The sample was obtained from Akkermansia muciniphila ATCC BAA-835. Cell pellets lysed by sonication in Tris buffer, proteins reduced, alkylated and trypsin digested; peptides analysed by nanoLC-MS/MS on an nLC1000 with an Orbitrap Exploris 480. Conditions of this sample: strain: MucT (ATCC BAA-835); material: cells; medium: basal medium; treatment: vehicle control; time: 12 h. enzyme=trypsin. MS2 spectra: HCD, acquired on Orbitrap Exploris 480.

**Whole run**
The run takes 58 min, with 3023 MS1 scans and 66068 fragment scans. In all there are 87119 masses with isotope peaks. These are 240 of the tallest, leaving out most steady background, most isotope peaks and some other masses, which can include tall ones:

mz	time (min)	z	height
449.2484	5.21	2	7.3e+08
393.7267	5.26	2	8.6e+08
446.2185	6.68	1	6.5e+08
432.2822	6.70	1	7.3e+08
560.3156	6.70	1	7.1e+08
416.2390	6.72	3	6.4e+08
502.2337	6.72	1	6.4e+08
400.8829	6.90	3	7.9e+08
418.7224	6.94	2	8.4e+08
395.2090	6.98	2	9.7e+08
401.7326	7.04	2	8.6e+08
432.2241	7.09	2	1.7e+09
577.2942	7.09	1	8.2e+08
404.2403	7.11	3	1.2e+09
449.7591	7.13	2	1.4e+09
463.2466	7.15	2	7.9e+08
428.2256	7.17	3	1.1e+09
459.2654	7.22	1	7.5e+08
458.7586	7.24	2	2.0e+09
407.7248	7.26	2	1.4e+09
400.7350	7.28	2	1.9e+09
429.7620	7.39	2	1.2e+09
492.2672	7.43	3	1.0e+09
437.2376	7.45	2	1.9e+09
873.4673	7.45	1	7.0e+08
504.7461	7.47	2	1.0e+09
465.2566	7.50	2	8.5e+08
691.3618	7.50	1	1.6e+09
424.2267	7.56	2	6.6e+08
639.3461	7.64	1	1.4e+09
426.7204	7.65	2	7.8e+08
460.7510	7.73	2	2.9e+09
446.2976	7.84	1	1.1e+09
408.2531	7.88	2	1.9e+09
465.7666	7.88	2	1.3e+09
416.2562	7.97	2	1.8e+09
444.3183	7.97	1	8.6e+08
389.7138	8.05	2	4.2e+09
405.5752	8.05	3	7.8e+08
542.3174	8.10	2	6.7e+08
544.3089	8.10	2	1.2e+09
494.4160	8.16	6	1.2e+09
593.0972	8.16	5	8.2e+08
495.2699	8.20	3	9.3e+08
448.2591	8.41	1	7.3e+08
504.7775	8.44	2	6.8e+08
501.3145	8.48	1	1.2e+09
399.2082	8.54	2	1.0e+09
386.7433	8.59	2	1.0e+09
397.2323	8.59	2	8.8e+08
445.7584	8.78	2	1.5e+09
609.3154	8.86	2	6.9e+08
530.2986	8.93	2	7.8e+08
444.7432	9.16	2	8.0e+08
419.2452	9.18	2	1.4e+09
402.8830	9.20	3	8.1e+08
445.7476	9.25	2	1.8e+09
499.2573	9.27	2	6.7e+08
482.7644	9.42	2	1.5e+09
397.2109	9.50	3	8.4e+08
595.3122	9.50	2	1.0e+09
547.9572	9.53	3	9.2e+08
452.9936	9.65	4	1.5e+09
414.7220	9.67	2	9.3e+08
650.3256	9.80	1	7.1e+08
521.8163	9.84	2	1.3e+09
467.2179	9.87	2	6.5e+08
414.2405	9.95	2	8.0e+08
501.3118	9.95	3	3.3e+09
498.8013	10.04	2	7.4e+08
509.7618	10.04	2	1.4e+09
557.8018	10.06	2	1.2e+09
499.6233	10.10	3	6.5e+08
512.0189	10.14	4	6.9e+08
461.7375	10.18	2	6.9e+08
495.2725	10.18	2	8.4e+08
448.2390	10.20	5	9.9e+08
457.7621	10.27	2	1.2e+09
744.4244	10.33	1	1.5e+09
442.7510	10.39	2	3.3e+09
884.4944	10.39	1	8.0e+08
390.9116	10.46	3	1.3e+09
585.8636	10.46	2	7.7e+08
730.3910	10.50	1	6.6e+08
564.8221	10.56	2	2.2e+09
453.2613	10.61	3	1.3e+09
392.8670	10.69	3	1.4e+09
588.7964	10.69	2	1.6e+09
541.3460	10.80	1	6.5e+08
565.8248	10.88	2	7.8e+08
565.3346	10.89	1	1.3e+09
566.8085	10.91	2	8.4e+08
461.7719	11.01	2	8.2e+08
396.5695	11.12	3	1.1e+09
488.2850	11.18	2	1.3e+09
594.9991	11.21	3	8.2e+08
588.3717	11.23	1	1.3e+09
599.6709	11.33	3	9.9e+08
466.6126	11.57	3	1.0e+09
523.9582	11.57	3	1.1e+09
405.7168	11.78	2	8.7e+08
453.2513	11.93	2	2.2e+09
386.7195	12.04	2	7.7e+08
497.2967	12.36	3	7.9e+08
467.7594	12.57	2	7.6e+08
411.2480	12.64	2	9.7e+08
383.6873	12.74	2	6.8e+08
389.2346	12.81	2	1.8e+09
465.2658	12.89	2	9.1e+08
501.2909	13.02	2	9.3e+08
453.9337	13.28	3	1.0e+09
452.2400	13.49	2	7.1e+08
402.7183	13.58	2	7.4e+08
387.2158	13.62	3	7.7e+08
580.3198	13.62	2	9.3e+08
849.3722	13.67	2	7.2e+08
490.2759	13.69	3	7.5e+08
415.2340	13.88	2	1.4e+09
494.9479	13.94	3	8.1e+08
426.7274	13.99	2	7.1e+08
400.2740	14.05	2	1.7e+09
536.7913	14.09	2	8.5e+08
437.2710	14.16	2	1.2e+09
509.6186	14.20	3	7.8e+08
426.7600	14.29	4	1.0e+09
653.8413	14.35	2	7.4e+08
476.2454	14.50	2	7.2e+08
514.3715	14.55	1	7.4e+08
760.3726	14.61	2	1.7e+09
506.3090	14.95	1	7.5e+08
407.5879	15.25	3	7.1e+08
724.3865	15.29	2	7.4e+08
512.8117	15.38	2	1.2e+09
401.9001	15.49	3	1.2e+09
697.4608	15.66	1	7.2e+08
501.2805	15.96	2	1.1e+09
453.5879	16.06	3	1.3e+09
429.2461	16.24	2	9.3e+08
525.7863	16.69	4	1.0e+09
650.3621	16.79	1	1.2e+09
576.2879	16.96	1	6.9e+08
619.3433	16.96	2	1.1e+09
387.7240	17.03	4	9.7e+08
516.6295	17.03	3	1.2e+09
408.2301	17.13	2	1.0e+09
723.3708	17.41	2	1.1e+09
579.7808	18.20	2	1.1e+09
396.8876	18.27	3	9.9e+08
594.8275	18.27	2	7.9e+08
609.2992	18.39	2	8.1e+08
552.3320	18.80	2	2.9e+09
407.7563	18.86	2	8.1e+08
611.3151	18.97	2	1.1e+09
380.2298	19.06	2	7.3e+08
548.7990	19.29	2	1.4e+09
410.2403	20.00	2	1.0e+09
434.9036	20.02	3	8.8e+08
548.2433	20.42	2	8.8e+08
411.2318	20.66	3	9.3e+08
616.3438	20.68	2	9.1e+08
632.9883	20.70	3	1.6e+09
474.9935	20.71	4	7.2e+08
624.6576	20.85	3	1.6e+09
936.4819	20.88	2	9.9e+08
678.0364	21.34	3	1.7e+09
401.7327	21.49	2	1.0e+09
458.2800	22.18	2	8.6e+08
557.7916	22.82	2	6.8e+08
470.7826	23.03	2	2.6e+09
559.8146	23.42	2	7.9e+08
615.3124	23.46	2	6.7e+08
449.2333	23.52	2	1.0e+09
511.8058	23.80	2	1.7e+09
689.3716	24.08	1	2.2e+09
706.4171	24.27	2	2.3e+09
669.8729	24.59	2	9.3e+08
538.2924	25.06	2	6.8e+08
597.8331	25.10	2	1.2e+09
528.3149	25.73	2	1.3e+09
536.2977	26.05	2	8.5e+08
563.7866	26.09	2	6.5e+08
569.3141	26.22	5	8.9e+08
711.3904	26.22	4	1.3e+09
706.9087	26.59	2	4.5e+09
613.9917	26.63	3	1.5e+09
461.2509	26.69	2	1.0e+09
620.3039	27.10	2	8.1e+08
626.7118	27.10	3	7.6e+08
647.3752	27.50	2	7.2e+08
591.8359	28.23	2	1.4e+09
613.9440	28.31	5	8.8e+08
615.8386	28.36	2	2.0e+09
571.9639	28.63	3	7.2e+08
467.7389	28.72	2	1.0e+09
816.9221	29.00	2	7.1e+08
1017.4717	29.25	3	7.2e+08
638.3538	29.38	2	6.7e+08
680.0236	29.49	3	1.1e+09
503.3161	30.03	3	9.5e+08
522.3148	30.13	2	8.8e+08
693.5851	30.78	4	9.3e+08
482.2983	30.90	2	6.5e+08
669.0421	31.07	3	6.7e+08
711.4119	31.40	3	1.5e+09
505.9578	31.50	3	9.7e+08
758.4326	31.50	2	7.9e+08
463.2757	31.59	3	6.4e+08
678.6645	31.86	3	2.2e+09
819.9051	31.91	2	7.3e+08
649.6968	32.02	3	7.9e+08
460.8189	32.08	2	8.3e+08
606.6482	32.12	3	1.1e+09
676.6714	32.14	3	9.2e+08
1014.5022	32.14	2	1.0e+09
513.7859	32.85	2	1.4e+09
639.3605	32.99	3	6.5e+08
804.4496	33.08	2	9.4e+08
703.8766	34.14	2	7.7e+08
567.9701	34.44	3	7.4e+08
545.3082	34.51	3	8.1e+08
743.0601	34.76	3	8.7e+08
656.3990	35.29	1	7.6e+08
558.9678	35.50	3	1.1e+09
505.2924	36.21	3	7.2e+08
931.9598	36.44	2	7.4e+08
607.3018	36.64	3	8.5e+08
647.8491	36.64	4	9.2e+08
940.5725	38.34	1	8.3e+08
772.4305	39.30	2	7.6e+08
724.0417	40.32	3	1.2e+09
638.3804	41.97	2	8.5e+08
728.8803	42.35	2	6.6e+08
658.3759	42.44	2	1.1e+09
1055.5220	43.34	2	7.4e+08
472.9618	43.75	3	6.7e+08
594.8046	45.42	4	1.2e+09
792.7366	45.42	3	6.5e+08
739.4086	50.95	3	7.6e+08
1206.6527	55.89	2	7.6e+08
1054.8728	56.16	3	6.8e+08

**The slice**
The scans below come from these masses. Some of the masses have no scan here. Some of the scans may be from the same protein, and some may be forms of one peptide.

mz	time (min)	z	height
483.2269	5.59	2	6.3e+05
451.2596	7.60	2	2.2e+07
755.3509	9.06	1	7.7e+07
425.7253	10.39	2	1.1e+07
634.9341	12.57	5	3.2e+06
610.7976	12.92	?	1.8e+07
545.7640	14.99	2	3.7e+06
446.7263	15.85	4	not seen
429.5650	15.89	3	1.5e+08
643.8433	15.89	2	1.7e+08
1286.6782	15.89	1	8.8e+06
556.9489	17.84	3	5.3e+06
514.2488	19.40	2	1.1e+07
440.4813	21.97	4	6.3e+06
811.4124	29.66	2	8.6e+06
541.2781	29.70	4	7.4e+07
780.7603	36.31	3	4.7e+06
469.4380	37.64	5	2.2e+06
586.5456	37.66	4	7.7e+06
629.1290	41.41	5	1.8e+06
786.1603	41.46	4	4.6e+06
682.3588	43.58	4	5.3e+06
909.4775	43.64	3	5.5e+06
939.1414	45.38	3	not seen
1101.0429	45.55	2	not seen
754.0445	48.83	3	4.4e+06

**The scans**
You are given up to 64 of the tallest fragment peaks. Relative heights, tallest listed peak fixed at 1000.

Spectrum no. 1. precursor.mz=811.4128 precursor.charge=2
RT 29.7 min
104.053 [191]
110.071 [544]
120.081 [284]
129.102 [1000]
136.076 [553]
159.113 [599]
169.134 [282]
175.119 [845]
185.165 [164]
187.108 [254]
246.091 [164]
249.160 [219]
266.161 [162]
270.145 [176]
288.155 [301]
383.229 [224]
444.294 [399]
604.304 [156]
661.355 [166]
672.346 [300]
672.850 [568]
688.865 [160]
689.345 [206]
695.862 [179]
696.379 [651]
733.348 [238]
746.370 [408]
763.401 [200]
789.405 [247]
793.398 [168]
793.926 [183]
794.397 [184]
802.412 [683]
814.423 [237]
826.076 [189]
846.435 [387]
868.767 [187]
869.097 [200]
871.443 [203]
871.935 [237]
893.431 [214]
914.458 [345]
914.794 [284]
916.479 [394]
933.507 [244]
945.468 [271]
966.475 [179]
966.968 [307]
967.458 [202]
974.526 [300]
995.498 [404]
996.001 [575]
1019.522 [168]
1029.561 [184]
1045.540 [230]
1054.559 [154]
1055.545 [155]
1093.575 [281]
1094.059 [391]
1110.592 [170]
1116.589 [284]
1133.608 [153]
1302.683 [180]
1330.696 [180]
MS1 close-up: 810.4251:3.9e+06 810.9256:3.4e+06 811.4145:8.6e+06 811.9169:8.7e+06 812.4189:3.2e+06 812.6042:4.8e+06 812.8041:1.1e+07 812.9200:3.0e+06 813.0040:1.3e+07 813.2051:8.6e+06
Ion assignments:
120.081 → immonium F
175.119 → y1
688.865 → y14++
689.345 → y7-NH3
746.370 → y8-NH3
763.401 → y8
802.412 → p-H2O++
916.479 → y10-NH3
933.507 → y10
1029.561 → y11-NH3
1116.589 → y12-NH3
1133.608 → y12
1302.683 → y13-NH3
Peptide call: SGTGWSLGLGGGGFRGR (90%)
From: Lipoprotein (Amuc_0897, B2UQJ5)
Probably mixed in: IVGATRTPEEYLKKLEAAGETR [z=3] - y6 604.304, y7 733.348, y8 846.435, y9 974.526, b10 1054.559

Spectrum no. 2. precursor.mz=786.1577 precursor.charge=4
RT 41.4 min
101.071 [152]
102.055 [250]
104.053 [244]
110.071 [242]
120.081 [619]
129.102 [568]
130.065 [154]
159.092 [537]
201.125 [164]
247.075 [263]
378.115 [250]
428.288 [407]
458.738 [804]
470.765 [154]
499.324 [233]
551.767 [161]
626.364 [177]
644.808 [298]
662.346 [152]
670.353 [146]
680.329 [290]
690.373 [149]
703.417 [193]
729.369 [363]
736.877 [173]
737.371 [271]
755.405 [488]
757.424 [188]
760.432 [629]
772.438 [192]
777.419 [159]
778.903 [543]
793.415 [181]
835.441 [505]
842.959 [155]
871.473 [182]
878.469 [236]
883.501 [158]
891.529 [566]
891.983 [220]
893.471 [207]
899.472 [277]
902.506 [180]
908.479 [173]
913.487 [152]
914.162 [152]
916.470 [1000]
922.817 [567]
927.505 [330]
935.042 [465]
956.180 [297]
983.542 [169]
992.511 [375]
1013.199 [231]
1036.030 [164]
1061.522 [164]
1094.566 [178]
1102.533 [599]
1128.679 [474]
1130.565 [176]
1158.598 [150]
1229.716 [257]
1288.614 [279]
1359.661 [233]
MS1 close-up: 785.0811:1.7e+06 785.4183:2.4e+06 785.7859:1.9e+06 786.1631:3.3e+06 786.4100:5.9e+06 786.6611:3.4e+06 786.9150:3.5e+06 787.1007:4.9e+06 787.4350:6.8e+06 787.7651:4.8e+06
Ion assignments:
101.071 → immonium Q
102.055 → immonium E
104.053 → immonium M
159.092 → immonium W
458.738 → y8++
470.765 → b9++
551.767 → y10++
626.364 → b6
644.808 → y11++
680.329 → y12++
690.373 → y6
729.369 → b14++
736.877 → y13++
755.405 → b7
778.903 → b15++
793.415 → y14++
835.441 → b16++
878.469 → y16++
883.501 → b8
891.983 → b17++
916.470 → y8
927.505 → b18++
992.511 → y18++
1036.030 → y19++
1102.533 → y10
1158.598 → b11
1288.614 → y11
1359.661 → y12
Peptide call: VARGELEKGMSPMAVLLAWGEPEQKMAGR (99%)
From: Lipoprotein (Amuc_0897, B2UQJ5)

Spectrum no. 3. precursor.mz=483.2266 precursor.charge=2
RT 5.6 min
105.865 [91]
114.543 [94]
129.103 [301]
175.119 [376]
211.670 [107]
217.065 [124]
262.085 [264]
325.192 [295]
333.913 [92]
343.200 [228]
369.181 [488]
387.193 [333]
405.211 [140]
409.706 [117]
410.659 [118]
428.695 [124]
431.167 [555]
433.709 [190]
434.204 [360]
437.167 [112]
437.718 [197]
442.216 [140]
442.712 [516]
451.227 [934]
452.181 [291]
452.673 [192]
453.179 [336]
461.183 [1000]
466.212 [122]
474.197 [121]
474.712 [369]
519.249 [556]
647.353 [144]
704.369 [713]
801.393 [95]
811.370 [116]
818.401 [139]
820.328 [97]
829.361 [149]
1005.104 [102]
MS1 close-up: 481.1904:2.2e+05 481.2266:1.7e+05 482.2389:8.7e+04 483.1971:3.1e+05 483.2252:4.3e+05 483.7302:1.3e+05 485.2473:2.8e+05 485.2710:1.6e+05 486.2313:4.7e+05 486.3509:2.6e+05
Ion assignments:
175.119 → y1
262.085 → b2
387.193 → y3-H2O
405.211 → y3
409.706 → y7++
451.227 → p-CH4SO++
474.712 → p-NH3++
519.249 → y4
647.353 → y5
704.369 → y6
801.393 → y7-NH3
818.401 → y7
Peptide call: M[Oxidation]NGKNTER (99%)
From: Lipoprotein (Amuc_0897, B2UQJ5)

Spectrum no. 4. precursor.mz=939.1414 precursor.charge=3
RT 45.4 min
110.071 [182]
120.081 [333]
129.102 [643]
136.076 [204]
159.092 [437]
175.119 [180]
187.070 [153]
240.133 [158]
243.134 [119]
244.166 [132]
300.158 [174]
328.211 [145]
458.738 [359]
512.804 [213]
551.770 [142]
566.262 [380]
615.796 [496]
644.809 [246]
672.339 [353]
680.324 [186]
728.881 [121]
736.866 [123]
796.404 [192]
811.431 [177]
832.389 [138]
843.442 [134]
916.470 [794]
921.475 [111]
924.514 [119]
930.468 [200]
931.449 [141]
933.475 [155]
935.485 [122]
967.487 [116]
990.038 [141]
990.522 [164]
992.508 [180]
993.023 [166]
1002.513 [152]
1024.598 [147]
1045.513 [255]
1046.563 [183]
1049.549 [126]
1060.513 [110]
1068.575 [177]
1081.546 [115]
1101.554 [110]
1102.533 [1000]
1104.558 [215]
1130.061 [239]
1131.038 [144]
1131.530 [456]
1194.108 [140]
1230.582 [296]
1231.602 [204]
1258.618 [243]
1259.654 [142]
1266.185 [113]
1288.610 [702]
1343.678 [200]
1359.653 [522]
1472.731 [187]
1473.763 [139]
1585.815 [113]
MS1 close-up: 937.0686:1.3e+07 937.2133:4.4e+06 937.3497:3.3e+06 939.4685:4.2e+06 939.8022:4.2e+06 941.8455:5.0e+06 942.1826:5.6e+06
Relative to scan 2, this peptide measures about 326.20 Da lighter. Shared peaks include that scan's y10, y10++, y11, y11++, y12, y12++, y13++ and y18++. Shifted by that mass, divided by the ion's charge: that scan's b6 to 300.158 (b3 here), b11 to 832.389 (b8 here), b14++ to 566.262 (b11++ here), b15++ to 615.796 (b12++ here), b16++ to 672.339 (b13++ here).
Ion assignments:
159.092 → immonium W
175.119 → y1
187.070 → b2
243.134 → int(EL)
300.158 → b3
458.738 → y8++
551.770 → y10++
566.262 → b11++
615.796 → b12++
644.809 → y11++
672.339 → b13++
680.324 → y12++
728.881 → b14++
736.866 → y13++
832.389 → b8
916.470 → y8
992.508 → y18++
1045.513 → y9
1101.554 → y20++
1102.533 → y10
1130.061 → y21++
1131.530 → b11
1194.108 → y22++
1230.582 → b12
1258.618 → y23++
1288.610 → y11
1343.678 → b13
1359.653 → y12
1472.731 → y13
1585.815 → y14
Peptide call: GELEKGMSPMAVLLAWGEPEQKMAGR (99%)
From: Lipoprotein (Amuc_0897, B2UQJ5)

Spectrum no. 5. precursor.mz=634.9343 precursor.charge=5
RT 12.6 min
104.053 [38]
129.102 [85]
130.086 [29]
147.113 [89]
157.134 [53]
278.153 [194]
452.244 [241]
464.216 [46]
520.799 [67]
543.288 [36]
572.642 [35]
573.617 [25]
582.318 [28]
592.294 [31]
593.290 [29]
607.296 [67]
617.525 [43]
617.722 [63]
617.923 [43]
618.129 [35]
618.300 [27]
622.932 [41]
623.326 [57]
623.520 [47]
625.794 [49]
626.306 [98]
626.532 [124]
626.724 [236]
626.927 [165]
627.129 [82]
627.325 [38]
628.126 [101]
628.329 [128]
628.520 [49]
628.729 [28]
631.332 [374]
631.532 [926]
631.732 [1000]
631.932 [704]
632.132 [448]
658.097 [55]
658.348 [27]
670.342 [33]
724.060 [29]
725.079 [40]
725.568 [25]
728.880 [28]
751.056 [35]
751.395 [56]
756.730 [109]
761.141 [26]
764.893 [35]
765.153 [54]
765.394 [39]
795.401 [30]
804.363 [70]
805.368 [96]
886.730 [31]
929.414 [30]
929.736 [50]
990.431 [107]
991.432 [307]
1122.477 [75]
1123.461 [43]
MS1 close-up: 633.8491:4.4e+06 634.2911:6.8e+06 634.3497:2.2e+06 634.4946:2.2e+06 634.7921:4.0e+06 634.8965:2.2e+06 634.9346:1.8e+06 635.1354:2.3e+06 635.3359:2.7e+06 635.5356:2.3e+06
Ion assignments: no assignments
Peptide call: no reliable match

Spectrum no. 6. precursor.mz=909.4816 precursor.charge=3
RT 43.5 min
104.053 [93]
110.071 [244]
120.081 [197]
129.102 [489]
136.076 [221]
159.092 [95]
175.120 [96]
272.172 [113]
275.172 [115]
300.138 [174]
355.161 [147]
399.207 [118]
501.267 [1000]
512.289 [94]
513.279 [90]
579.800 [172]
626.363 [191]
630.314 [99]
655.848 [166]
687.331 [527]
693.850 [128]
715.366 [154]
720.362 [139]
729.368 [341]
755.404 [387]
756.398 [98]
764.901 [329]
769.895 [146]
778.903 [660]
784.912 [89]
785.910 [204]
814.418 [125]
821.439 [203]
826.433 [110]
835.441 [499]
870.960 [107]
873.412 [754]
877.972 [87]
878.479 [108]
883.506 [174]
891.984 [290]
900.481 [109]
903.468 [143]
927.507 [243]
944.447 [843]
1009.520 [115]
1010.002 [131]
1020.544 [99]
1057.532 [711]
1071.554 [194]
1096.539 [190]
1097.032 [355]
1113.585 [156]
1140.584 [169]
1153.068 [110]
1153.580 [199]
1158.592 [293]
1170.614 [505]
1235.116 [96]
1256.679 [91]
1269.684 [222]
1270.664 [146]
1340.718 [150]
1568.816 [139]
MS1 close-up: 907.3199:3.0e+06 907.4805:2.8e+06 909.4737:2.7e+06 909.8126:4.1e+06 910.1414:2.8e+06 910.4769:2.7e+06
Relative to scan 2, this peptide measures about 415.18 Da lighter. Shared peaks include scan 2's b7, b8, b11, b14++, b15++, b16++, b17++ and b18++. Moved by the same mass, divided by the ion's charge: scan 2's y18++ to 784.912 (y14++ here).
Ion assignments:
104.053 → immonium M
129.102 → y1-H2O
159.092 → immonium W
275.172 → y2
300.138 → int(PMA)
355.161 → int(PEQ)
399.207 → int(PMAV)
501.267 → y4
512.289 → int(PMAVL)
513.279 → b5
579.800 → b11++
626.363 → b6
630.314 → y5
687.331 → y6
693.850 → b13++
720.362 → b14-H2O++
729.368 → b14++
755.404 → b7
769.895 → b15-H2O++
778.903 → b15++
784.912 → y14++
826.433 → b16-H2O++
835.441 → b16++
873.412 → y7
883.506 → b8
891.984 → b17++
903.468 → p-H2O+++
927.507 → b18++
944.447 → y8
1020.544 → b19++
1057.532 → y9
1071.554 → b10
1113.585 → b21++
1140.584 → b11-H2O
1153.580 → y10-NH3
1158.592 → b11
1170.614 → y10
1269.684 → y11
1340.718 → y12
1568.816 → y14
Peptide call: VARGELEKGMSPMAVLLAWGEPEQK (90%)
From: Lipoprotein (Amuc_0897, B2UQJ5)

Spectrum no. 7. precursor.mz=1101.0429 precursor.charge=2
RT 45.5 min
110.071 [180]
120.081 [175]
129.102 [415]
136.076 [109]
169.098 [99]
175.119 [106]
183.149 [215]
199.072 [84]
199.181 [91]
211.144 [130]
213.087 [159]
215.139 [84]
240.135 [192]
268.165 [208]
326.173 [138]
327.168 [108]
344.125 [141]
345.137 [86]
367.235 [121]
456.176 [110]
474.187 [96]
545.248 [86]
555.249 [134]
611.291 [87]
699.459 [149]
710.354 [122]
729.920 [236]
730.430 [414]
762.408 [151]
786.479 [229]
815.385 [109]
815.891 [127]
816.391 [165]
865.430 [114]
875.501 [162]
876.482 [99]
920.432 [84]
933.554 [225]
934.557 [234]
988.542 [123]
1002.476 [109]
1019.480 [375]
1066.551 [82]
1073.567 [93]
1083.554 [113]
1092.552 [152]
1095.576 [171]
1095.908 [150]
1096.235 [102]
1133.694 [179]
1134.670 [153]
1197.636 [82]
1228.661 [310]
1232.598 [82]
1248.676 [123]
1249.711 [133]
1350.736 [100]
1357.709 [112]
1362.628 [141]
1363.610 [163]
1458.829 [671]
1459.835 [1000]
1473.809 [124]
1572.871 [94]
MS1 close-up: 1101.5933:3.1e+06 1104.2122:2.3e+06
Ion assignments: no assignments
Peptide call: none found

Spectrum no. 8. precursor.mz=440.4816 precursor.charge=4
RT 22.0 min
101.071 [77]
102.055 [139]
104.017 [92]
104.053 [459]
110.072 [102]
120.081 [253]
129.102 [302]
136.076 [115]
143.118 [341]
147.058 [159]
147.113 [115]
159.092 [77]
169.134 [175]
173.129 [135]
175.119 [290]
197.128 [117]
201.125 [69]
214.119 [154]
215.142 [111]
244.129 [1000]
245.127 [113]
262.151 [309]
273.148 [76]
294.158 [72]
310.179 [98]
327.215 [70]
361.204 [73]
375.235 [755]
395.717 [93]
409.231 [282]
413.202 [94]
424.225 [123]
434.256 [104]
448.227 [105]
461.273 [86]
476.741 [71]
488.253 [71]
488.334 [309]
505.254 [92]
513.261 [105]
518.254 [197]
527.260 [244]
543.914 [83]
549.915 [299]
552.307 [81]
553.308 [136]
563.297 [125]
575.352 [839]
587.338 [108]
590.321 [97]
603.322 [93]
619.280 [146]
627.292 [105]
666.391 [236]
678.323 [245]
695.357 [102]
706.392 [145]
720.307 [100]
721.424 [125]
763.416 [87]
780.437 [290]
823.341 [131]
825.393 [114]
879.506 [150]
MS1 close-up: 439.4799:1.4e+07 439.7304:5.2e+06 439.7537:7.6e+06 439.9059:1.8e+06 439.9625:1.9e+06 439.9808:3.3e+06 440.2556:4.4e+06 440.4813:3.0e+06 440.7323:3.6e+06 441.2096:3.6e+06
Ion assignments: no assignments
Peptide call: none found

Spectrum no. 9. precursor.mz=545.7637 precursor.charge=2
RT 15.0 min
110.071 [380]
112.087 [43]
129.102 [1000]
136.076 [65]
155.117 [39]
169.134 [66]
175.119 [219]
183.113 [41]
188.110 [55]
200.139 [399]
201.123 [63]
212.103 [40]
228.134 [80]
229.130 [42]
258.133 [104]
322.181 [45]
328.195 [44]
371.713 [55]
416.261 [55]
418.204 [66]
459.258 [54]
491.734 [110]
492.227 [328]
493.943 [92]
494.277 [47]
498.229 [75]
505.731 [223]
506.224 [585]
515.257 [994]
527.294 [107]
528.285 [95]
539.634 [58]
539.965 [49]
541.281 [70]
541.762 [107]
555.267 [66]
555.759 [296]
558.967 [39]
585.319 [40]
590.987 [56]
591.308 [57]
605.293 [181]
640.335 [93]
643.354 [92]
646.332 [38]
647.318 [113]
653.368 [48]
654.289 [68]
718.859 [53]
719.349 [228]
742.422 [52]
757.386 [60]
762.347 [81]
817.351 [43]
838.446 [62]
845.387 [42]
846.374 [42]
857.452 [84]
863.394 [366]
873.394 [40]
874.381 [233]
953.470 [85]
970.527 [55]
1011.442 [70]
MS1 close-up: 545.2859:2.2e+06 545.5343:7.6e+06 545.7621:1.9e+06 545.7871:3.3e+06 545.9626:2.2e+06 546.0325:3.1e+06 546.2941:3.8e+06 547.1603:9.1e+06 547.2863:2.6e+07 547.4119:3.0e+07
Ion assignments:
129.102 → y1-H2O
200.139 → a2
228.134 → b2
459.258 → y4
647.318 → y6
762.347 → y7
845.387 → y8-H2O
846.374 → y8-NH3
863.394 → y8
Peptide call: NITDMGPNTK (90%)
From: TrkA-C domain protein (Amuc_1490, B2UL39)

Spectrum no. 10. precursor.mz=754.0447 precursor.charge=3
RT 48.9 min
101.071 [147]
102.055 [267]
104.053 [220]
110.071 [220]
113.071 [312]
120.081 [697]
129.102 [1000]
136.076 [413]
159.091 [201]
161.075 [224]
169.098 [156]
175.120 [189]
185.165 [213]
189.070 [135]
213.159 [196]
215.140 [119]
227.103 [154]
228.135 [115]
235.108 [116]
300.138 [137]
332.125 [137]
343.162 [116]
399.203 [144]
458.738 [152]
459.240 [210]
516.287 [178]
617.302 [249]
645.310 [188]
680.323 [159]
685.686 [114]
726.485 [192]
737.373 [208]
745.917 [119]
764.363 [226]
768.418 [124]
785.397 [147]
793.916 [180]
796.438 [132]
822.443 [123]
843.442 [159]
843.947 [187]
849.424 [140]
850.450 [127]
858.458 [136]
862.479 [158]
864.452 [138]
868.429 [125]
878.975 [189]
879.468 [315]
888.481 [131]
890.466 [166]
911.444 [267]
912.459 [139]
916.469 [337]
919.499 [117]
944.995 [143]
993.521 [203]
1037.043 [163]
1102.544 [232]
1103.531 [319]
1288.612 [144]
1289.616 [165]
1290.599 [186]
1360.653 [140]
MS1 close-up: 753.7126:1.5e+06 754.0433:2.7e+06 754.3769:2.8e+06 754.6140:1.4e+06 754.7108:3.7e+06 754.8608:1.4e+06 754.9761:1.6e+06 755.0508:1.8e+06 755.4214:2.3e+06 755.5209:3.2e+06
Ion assignments:
101.071 → immonium Q
102.055 → immonium E
104.053 → immonium M
159.091 → immonium W
161.075 → a2
175.120 → y1
189.070 → b2
458.738 → y8++
459.240 → y8++ iso1
680.323 → y12++
916.469 → y8
1102.544 → y10
1288.612 → y11
1289.616 → y11 iso1
Peptide call: GMSPMAVLLAWGEPEQKMAGR as its M+1 isotope (80%)
From: Lipoprotein (Amuc_0897, B2UQJ5), if the peptide is right

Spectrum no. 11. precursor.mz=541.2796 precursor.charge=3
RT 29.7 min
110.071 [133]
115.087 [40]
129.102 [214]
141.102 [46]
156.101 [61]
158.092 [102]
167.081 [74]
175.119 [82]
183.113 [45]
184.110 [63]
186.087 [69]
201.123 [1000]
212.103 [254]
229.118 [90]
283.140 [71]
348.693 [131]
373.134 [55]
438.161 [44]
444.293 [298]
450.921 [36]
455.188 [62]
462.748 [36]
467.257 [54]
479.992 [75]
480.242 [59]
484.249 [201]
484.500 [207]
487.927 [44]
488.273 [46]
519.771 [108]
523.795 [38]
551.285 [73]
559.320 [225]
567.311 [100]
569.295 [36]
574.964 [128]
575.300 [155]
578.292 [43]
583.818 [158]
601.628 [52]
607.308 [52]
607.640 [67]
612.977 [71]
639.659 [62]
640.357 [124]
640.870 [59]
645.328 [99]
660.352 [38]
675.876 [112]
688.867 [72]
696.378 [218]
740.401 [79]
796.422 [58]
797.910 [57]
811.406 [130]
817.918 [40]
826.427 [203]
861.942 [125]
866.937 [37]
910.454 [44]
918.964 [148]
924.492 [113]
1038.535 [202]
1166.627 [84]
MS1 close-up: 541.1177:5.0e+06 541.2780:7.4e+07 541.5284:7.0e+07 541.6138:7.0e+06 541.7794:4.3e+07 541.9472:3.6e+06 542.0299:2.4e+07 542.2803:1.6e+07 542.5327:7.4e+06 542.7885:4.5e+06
Ion assignments:
158.092 → y1-NH3
175.119 → y1
467.257 → y10++
523.795 → y11++
567.311 → y12++
575.300 → y5-NH3
660.352 → y13++
688.867 → y14++
Peptide call: SGTGWSLGLGGGGFRGR (90%)
From: Lipoprotein (Amuc_0897, B2UQJ5)
Probably mixed in: DIPNAGDEALKNLDHDGVIR [z=4] - b2 229.118, y4 444.293, y5 559.320, y6 696.378, y7 811.406, y8 924.492, y9 1038.535, y10 1166.627

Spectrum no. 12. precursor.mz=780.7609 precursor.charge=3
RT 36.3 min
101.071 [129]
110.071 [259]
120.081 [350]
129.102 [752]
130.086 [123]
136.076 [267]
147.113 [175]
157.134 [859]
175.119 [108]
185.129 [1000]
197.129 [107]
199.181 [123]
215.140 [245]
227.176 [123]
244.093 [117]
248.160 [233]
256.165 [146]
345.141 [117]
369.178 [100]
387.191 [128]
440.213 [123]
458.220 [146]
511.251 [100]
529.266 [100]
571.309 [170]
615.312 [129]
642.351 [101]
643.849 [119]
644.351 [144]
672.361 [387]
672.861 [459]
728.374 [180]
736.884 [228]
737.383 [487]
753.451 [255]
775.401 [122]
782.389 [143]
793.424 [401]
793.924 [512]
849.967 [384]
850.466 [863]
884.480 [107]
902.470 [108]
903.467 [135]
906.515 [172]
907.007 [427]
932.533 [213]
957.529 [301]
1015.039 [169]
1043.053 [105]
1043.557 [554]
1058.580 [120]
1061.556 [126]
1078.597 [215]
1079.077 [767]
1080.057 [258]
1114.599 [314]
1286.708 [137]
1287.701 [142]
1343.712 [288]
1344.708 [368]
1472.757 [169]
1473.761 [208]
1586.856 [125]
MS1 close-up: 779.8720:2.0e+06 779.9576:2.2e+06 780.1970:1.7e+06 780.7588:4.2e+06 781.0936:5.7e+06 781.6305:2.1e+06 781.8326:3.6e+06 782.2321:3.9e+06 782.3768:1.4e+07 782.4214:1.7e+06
Ion assignments:
101.071 → immonium Q
129.102 → y1-H2O
130.086 → y1-NH3
147.113 → y1
157.134 → a2
185.129 → b2
244.093 → int(AGD)
248.160 → y2
256.165 → b3
345.141 → int(AGDT)
387.191 → int(GDTL)
511.251 → b6-H2O
529.266 → b6
642.351 → b7
643.849 → y11++
644.351 → y11++ iso1
672.361 → y12++
672.861 → y12++ iso1
728.374 → y13-NH3++
736.884 → y13++
793.424 → y14++
793.924 → y14++ iso1
849.967 → y15++
906.515 → y16++
932.533 → y8
1043.053 → y19++
1043.557 → y9-H2O
1286.708 → y11
1287.701 → y11 iso1
1343.712 → y12
1344.708 → y12 iso1
1472.757 → y13
1473.761 → y13 iso1
Peptide call: LAAGDTLLLEGPQEGMNRILTK (99%)
From: TrkA-C domain protein (Amuc_1490, B2UL39)

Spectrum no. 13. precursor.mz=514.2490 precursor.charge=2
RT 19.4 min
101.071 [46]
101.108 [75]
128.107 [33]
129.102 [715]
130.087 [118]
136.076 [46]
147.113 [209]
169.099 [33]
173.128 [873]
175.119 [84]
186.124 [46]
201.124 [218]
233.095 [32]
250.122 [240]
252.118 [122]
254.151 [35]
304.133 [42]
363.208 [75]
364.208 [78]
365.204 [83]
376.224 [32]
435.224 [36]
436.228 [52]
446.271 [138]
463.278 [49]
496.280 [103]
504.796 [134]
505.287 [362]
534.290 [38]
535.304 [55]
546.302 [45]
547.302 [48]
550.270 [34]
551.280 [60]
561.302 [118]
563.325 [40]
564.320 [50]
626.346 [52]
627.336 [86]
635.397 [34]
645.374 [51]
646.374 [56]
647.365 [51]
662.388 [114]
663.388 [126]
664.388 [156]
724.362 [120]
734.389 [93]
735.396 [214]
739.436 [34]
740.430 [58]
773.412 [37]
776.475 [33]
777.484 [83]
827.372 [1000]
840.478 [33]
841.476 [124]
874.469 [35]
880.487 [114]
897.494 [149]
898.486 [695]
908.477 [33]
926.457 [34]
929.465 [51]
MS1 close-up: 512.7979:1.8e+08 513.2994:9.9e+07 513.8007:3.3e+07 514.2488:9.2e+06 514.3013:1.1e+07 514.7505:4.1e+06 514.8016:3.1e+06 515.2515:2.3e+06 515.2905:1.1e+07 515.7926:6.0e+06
Ion assignments:
136.076 → immonium Y
173.128 → a2
175.119 → y1
201.124 → b2
304.133 → b3
446.271 → y4
561.302 → y5
724.362 → y6
827.372 → y7
Peptide call: TVCYDSIAR (99%)
From: phosphoglycolate phosphatase (Amuc_1462, B2UL11)

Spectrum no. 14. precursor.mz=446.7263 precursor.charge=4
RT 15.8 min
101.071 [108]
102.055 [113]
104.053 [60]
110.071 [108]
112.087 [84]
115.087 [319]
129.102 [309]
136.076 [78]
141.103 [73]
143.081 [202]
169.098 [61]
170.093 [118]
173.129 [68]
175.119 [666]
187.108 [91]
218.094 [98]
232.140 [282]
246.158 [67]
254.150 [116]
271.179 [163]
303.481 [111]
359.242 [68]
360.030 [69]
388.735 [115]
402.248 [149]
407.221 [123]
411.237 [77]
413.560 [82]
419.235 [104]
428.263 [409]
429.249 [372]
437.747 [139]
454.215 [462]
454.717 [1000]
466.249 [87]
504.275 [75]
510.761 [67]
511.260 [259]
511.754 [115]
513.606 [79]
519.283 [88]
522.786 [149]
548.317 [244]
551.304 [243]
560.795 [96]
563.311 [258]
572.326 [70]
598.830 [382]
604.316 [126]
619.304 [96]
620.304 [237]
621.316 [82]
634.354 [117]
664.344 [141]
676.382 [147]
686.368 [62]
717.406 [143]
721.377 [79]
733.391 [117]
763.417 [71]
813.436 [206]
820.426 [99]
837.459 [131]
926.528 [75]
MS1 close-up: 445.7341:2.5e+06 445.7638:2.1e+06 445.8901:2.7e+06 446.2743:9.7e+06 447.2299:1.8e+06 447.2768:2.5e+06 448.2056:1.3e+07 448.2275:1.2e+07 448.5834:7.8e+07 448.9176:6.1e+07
Ion assignments:
101.071 → immonium Q
102.055 → immonium E
104.053 → immonium M
110.071 → immonium H
129.102 → y1-H2O
136.076 → immonium Y
218.094 → a2
419.235 → y7++
466.249 → y4-NH3
513.606 → y13+++
604.316 → y10++
721.377 → y12++
820.426 → y7-NH3
837.459 → y7
Peptide call: NMPAYEQLPKEHQAK (90%)
From: Lipoprotein (Amuc_0897, B2UQJ5)
Probably mixed in: AAAAQLHQPLYR [z=3] - b2 143.081, y1 175.119, y4 548.317, y5 676.382, y6 813.436, y7 926.528

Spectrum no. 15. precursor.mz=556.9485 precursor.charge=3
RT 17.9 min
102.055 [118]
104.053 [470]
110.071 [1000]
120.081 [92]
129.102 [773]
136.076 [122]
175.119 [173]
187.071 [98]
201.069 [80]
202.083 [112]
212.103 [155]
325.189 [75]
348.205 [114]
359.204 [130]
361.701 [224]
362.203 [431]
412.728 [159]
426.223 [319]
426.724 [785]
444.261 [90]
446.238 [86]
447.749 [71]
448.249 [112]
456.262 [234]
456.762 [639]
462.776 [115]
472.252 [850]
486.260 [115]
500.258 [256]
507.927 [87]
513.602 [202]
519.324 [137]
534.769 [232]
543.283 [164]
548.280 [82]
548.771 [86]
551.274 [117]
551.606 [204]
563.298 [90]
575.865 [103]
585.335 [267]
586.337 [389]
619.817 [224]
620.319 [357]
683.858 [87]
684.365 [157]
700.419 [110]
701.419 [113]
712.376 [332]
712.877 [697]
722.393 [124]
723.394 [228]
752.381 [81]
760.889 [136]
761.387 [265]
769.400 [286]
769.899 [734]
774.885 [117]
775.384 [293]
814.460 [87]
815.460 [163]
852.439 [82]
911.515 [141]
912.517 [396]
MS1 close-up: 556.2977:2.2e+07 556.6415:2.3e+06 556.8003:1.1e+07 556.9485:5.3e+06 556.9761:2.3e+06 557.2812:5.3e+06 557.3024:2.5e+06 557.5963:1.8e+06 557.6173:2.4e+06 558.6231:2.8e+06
Ion assignments:
102.055 → immonium E
104.053 → immonium M
136.076 → immonium Y
175.119 → y1
447.749 → y6++
551.274 → p-NH3+++
551.606 → p-NH3+++ iso1
619.817 → y9++
683.858 → y10++
712.376 → y11++
760.889 → y12-NH3++
769.400 → y12++
Peptide call: MNGKNTERWIYTR (90%)
From: Lipoprotein (Amuc_0897, B2UQJ5)

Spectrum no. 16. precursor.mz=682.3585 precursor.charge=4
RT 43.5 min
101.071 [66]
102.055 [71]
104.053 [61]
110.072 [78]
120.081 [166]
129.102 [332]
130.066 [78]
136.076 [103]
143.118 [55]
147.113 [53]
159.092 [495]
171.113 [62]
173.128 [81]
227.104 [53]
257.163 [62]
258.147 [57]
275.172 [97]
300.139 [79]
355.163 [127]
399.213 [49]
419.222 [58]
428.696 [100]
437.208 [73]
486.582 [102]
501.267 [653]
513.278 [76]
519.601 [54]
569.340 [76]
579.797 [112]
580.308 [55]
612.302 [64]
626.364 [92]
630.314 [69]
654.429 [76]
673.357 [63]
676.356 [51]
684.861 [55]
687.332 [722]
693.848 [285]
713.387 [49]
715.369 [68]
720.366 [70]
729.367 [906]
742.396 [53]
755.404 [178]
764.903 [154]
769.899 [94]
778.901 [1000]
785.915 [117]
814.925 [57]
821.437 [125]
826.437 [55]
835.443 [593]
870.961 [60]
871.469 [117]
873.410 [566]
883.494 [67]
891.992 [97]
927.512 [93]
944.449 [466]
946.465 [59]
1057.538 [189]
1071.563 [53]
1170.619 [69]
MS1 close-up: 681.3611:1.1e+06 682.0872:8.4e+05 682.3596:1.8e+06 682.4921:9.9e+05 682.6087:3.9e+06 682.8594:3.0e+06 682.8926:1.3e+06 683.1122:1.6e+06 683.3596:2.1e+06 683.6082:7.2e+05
Same neutral mass as scan 6, in a different charge state and at about the same time. Shared peaks include scan 6's y2, y4, y5, y6, y7, y8, y9 and y10.
Ion assignments:
101.071 → immonium Q
102.055 → immonium E
104.053 → immonium M
129.102 → y1-H2O
143.118 → a2
147.113 → y1
159.092 → immonium W
171.113 → b2
227.104 → int(EP)
257.163 → y2-H2O
258.147 → y2-NH3
275.172 → y2
300.139 → int(PMA)
355.163 → int(PEQ)
419.222 → b12+++
428.696 → y7-NH3++
437.208 → y7++
486.582 → b14+++
501.267 → y4
513.278 → b5
519.601 → b15+++
579.797 → b11++
612.302 → y5-H2O
626.364 → b6
630.314 → y5
687.332 → y6
693.848 → b13++
720.366 → b14-H2O++
729.367 → b14++
755.404 → b7
769.899 → b15-H2O++
778.901 → b15++
826.437 → b16-H2O++
835.443 → b16++
873.410 → y7
883.494 → b8
891.992 → b17++
927.512 → b18++
944.449 → y8
1057.538 → y9
1071.563 → b10
1170.619 → y10
Peptide call: VARGELEKGMSPMAVLLAWGEPEQK (99%)
From: Lipoprotein (Amuc_0897, B2UQJ5)

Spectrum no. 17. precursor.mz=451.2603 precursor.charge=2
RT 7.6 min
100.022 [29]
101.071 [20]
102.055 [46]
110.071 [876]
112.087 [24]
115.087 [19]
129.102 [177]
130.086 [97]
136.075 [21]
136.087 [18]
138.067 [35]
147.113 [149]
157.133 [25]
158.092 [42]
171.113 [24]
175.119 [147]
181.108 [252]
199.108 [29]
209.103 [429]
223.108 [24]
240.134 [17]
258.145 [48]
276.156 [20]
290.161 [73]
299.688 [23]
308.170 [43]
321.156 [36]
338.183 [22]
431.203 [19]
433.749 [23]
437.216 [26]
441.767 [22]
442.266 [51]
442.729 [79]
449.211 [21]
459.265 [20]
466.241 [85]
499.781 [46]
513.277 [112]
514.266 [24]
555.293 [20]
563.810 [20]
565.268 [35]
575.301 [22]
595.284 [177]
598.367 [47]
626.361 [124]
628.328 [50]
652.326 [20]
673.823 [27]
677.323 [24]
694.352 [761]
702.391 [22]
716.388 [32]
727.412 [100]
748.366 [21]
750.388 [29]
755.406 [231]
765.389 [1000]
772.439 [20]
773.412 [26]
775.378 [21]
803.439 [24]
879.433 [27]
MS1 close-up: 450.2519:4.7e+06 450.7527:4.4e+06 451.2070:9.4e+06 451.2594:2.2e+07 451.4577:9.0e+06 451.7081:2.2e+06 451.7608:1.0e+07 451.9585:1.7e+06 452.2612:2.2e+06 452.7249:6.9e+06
Relative to scan 16, this peptide measures about 1824.90 Da lighter. The peaks in common include scan 16's b2, b5, b6, b7 and y1.
Ion assignments:
102.055 → immonium E
112.087 → immonium R-NH3
129.102 → y1-H2O
130.086 → y1-NH3
147.113 → y1
171.113 → b2
258.145 → y2-H2O
276.156 → y2
513.277 → b5
575.301 → y5
598.367 → a6
626.361 → b6
727.412 → a7
755.406 → b7
Peptide call: VARGELEK (90%)
From: Lipoprotein (Amuc_0897, B2UQJ5)
Probably mixed in: HAVEQYR [z=2] - y1 175.119, b2 209.103, b3 308.170, y2 338.183, b4 437.216, y3 466.241, b5 565.268, y4 595.284, y5 694.352, y6 765.389

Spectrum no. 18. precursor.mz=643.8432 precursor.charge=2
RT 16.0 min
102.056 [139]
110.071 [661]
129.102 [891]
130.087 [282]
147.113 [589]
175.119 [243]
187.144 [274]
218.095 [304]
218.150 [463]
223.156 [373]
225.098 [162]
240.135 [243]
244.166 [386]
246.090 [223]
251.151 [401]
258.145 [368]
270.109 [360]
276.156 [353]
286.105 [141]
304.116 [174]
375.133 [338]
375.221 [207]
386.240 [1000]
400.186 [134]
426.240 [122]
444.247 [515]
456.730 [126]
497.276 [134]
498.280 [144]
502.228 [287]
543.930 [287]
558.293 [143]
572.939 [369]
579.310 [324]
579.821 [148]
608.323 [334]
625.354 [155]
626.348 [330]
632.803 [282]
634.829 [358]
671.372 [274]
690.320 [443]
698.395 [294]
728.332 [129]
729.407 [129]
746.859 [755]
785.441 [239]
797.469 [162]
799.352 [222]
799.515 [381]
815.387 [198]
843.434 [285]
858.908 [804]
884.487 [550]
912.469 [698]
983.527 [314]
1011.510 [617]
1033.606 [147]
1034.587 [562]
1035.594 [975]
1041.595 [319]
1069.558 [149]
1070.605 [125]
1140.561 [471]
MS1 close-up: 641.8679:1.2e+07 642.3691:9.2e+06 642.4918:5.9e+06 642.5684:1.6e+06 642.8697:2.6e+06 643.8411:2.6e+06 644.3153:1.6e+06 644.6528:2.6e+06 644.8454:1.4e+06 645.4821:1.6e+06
Ion assignments:
110.071 → immonium H
175.119 → y1
286.105 → b3-H2O
304.116 → b3
498.280 → y4
634.829 → p-H2O++
690.320 → b7
698.395 → y6
797.469 → y7
884.487 → y8
1070.605 → y10
Peptide call: TDSVSVTVHVSR (90%)
From: phosphoglycolate phosphatase (Amuc_1462, B2UL11)

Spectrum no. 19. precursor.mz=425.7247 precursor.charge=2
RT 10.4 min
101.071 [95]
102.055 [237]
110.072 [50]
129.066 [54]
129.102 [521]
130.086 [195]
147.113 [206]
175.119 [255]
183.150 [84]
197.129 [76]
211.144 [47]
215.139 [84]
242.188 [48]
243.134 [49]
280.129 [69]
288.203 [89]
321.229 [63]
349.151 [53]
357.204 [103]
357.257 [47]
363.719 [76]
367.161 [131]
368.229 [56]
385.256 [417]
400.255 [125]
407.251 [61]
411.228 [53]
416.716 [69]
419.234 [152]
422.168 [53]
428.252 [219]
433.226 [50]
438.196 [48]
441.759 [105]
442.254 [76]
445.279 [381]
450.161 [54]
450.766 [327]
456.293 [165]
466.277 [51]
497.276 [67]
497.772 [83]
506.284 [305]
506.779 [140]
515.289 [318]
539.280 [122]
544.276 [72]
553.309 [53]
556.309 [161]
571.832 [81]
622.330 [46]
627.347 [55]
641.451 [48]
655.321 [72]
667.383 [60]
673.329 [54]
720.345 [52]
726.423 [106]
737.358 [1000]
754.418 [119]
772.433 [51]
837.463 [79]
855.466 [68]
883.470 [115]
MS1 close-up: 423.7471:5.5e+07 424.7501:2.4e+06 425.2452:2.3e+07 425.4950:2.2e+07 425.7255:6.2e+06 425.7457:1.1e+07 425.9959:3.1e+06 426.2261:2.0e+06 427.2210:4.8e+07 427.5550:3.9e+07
Ion assignments:
175.119 → y1
288.203 → y2
416.716 → p-H2O++
622.330 → y5
720.345 → y6-NH3
737.358 → y6
Peptide call: LDYGNLR (60%)
From: peptidoglycan glycosyltransferase (CXU22_09610, A0A2N8HAL2), if the peptide is right

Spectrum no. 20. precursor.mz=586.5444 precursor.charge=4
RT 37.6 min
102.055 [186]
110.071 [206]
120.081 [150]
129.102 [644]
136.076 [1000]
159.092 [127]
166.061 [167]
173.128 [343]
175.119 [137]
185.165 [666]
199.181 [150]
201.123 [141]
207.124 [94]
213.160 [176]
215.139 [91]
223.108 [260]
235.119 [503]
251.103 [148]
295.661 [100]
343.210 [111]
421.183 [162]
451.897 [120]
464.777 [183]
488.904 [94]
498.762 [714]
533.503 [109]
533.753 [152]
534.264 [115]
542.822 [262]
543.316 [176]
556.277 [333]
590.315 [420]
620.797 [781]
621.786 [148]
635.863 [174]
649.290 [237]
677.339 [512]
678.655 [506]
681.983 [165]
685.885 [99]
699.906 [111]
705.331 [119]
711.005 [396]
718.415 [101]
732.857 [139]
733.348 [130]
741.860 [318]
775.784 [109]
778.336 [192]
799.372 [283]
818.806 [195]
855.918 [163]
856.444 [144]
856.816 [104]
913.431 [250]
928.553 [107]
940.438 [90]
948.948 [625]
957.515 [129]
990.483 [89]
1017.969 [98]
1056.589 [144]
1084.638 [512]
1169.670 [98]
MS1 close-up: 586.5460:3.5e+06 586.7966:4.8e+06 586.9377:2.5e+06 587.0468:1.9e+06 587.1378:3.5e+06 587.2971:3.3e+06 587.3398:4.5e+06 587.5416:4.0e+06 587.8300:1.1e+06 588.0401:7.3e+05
Ion assignments:
102.055 → immonium E
110.071 → immonium H
120.081 → immonium F
136.076 → immonium Y
175.119 → y1
185.165 → a2
207.124 → int(PH-CO)
213.160 → b2
235.119 → int(PH)
421.183 → int(PHAD)
451.897 → y10+++
498.762 → y7++
533.503 → y17++++
533.753 → y17++++ iso1
534.264 → int(PHADL)
556.277 → y8++
620.797 → y9++
649.290 → int(PHADLD)
677.339 → y10++
678.655 → y16+++
711.005 → y17+++
732.857 → y11-H2O++
733.348 → y11-NH3++
741.860 → y11++
799.372 → y12++
855.918 → y13++
913.431 → y14++
940.438 → y15-NH3++
948.948 → y15++
990.483 → b9
Peptide call: VLPHADLDELEDHFRYAFR (99%)
From: phosphoglycolate phosphatase (Amuc_1462, B2UL11)

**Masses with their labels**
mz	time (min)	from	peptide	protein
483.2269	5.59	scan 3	M[Oxidation]NGKNTER	Lipoprotein (B2UQJ5)
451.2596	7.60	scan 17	VARGELEK	Lipoprotein (B2UQJ5)
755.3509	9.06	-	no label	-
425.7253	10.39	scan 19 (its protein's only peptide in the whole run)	LDYGNLR (uncertain)	peptidoglycan glycosyltransferase (A0A2N8HAL2), if the peptide is right (rests on one peptide)
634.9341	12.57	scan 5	no label	-
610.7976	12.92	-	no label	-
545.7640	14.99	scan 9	NITDMGPNTK	TrkA-C domain protein (B2UL39)
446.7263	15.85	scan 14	NMPAYEQLPKEHQAK	Lipoprotein (B2UQJ5)
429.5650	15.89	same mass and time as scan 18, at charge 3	TDSVSVTVHVSR	phosphoglycolate phosphatase (B2UL11)
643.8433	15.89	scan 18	TDSVSVTVHVSR	phosphoglycolate phosphatase (B2UL11)
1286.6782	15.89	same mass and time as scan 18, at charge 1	TDSVSVTVHVSR	phosphoglycolate phosphatase (B2UL11)
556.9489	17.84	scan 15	MNGKNTERWIYTR	Lipoprotein (B2UQJ5)
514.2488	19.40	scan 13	TVCYDSIAR	phosphoglycolate phosphatase (B2UL11)
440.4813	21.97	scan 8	no label	-
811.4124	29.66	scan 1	SGTGWSLGLGGGGFRGR	Lipoprotein (B2UQJ5)
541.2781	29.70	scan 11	SGTGWSLGLGGGGFRGR	Lipoprotein (B2UQJ5)
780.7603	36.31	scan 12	LAAGDTLLLEGPQEGMNRILTK	TrkA-C domain protein (B2UL39)
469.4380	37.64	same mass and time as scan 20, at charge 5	VLPHADLDELEDHFRYAFR	phosphoglycolate phosphatase (B2UL11)
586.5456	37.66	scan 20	VLPHADLDELEDHFRYAFR	phosphoglycolate phosphatase (B2UL11)
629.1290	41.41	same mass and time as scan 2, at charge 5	VARGELEKGMSPMAVLLAWGEPEQKMAGR	Lipoprotein (B2UQJ5)
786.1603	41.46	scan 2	VARGELEKGMSPMAVLLAWGEPEQKMAGR	Lipoprotein (B2UQJ5)
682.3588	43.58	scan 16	VARGELEKGMSPMAVLLAWGEPEQK	Lipoprotein (B2UQJ5)
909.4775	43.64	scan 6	VARGELEKGMSPMAVLLAWGEPEQK	Lipoprotein (B2UQJ5)
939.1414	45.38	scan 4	GELEKGMSPMAVLLAWGEPEQKMAGR	Lipoprotein (B2UQJ5)
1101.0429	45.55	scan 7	no label	-
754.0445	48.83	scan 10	GMSPMAVLLAWGEPEQKMAGR as its M+1 isotope (uncertain)	Lipoprotein (B2UQJ5), if the peptide is right

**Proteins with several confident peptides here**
- Scans 1, 2, 3, 4, 6, 11, 14, 15, 16 and 17: 8 peptides of Lipoprotein (Amuc_0897, B2UQJ5). These scans cover residues 32-105 of its 145 residues. Scan 10 may belong here too.
- Scans 9 and 12: 2 peptides of TrkA-C domain protein (Amuc_1490, B2UL39). These scans cover residues 368-399 of its 624 residues.
- Scans 13, 18 and 20: 3 peptides of phosphoglycolate phosphatase (Amuc_1462, B2UL11). These scans cover residues 56-74, 263-271 and 317-328 of its 330 residues.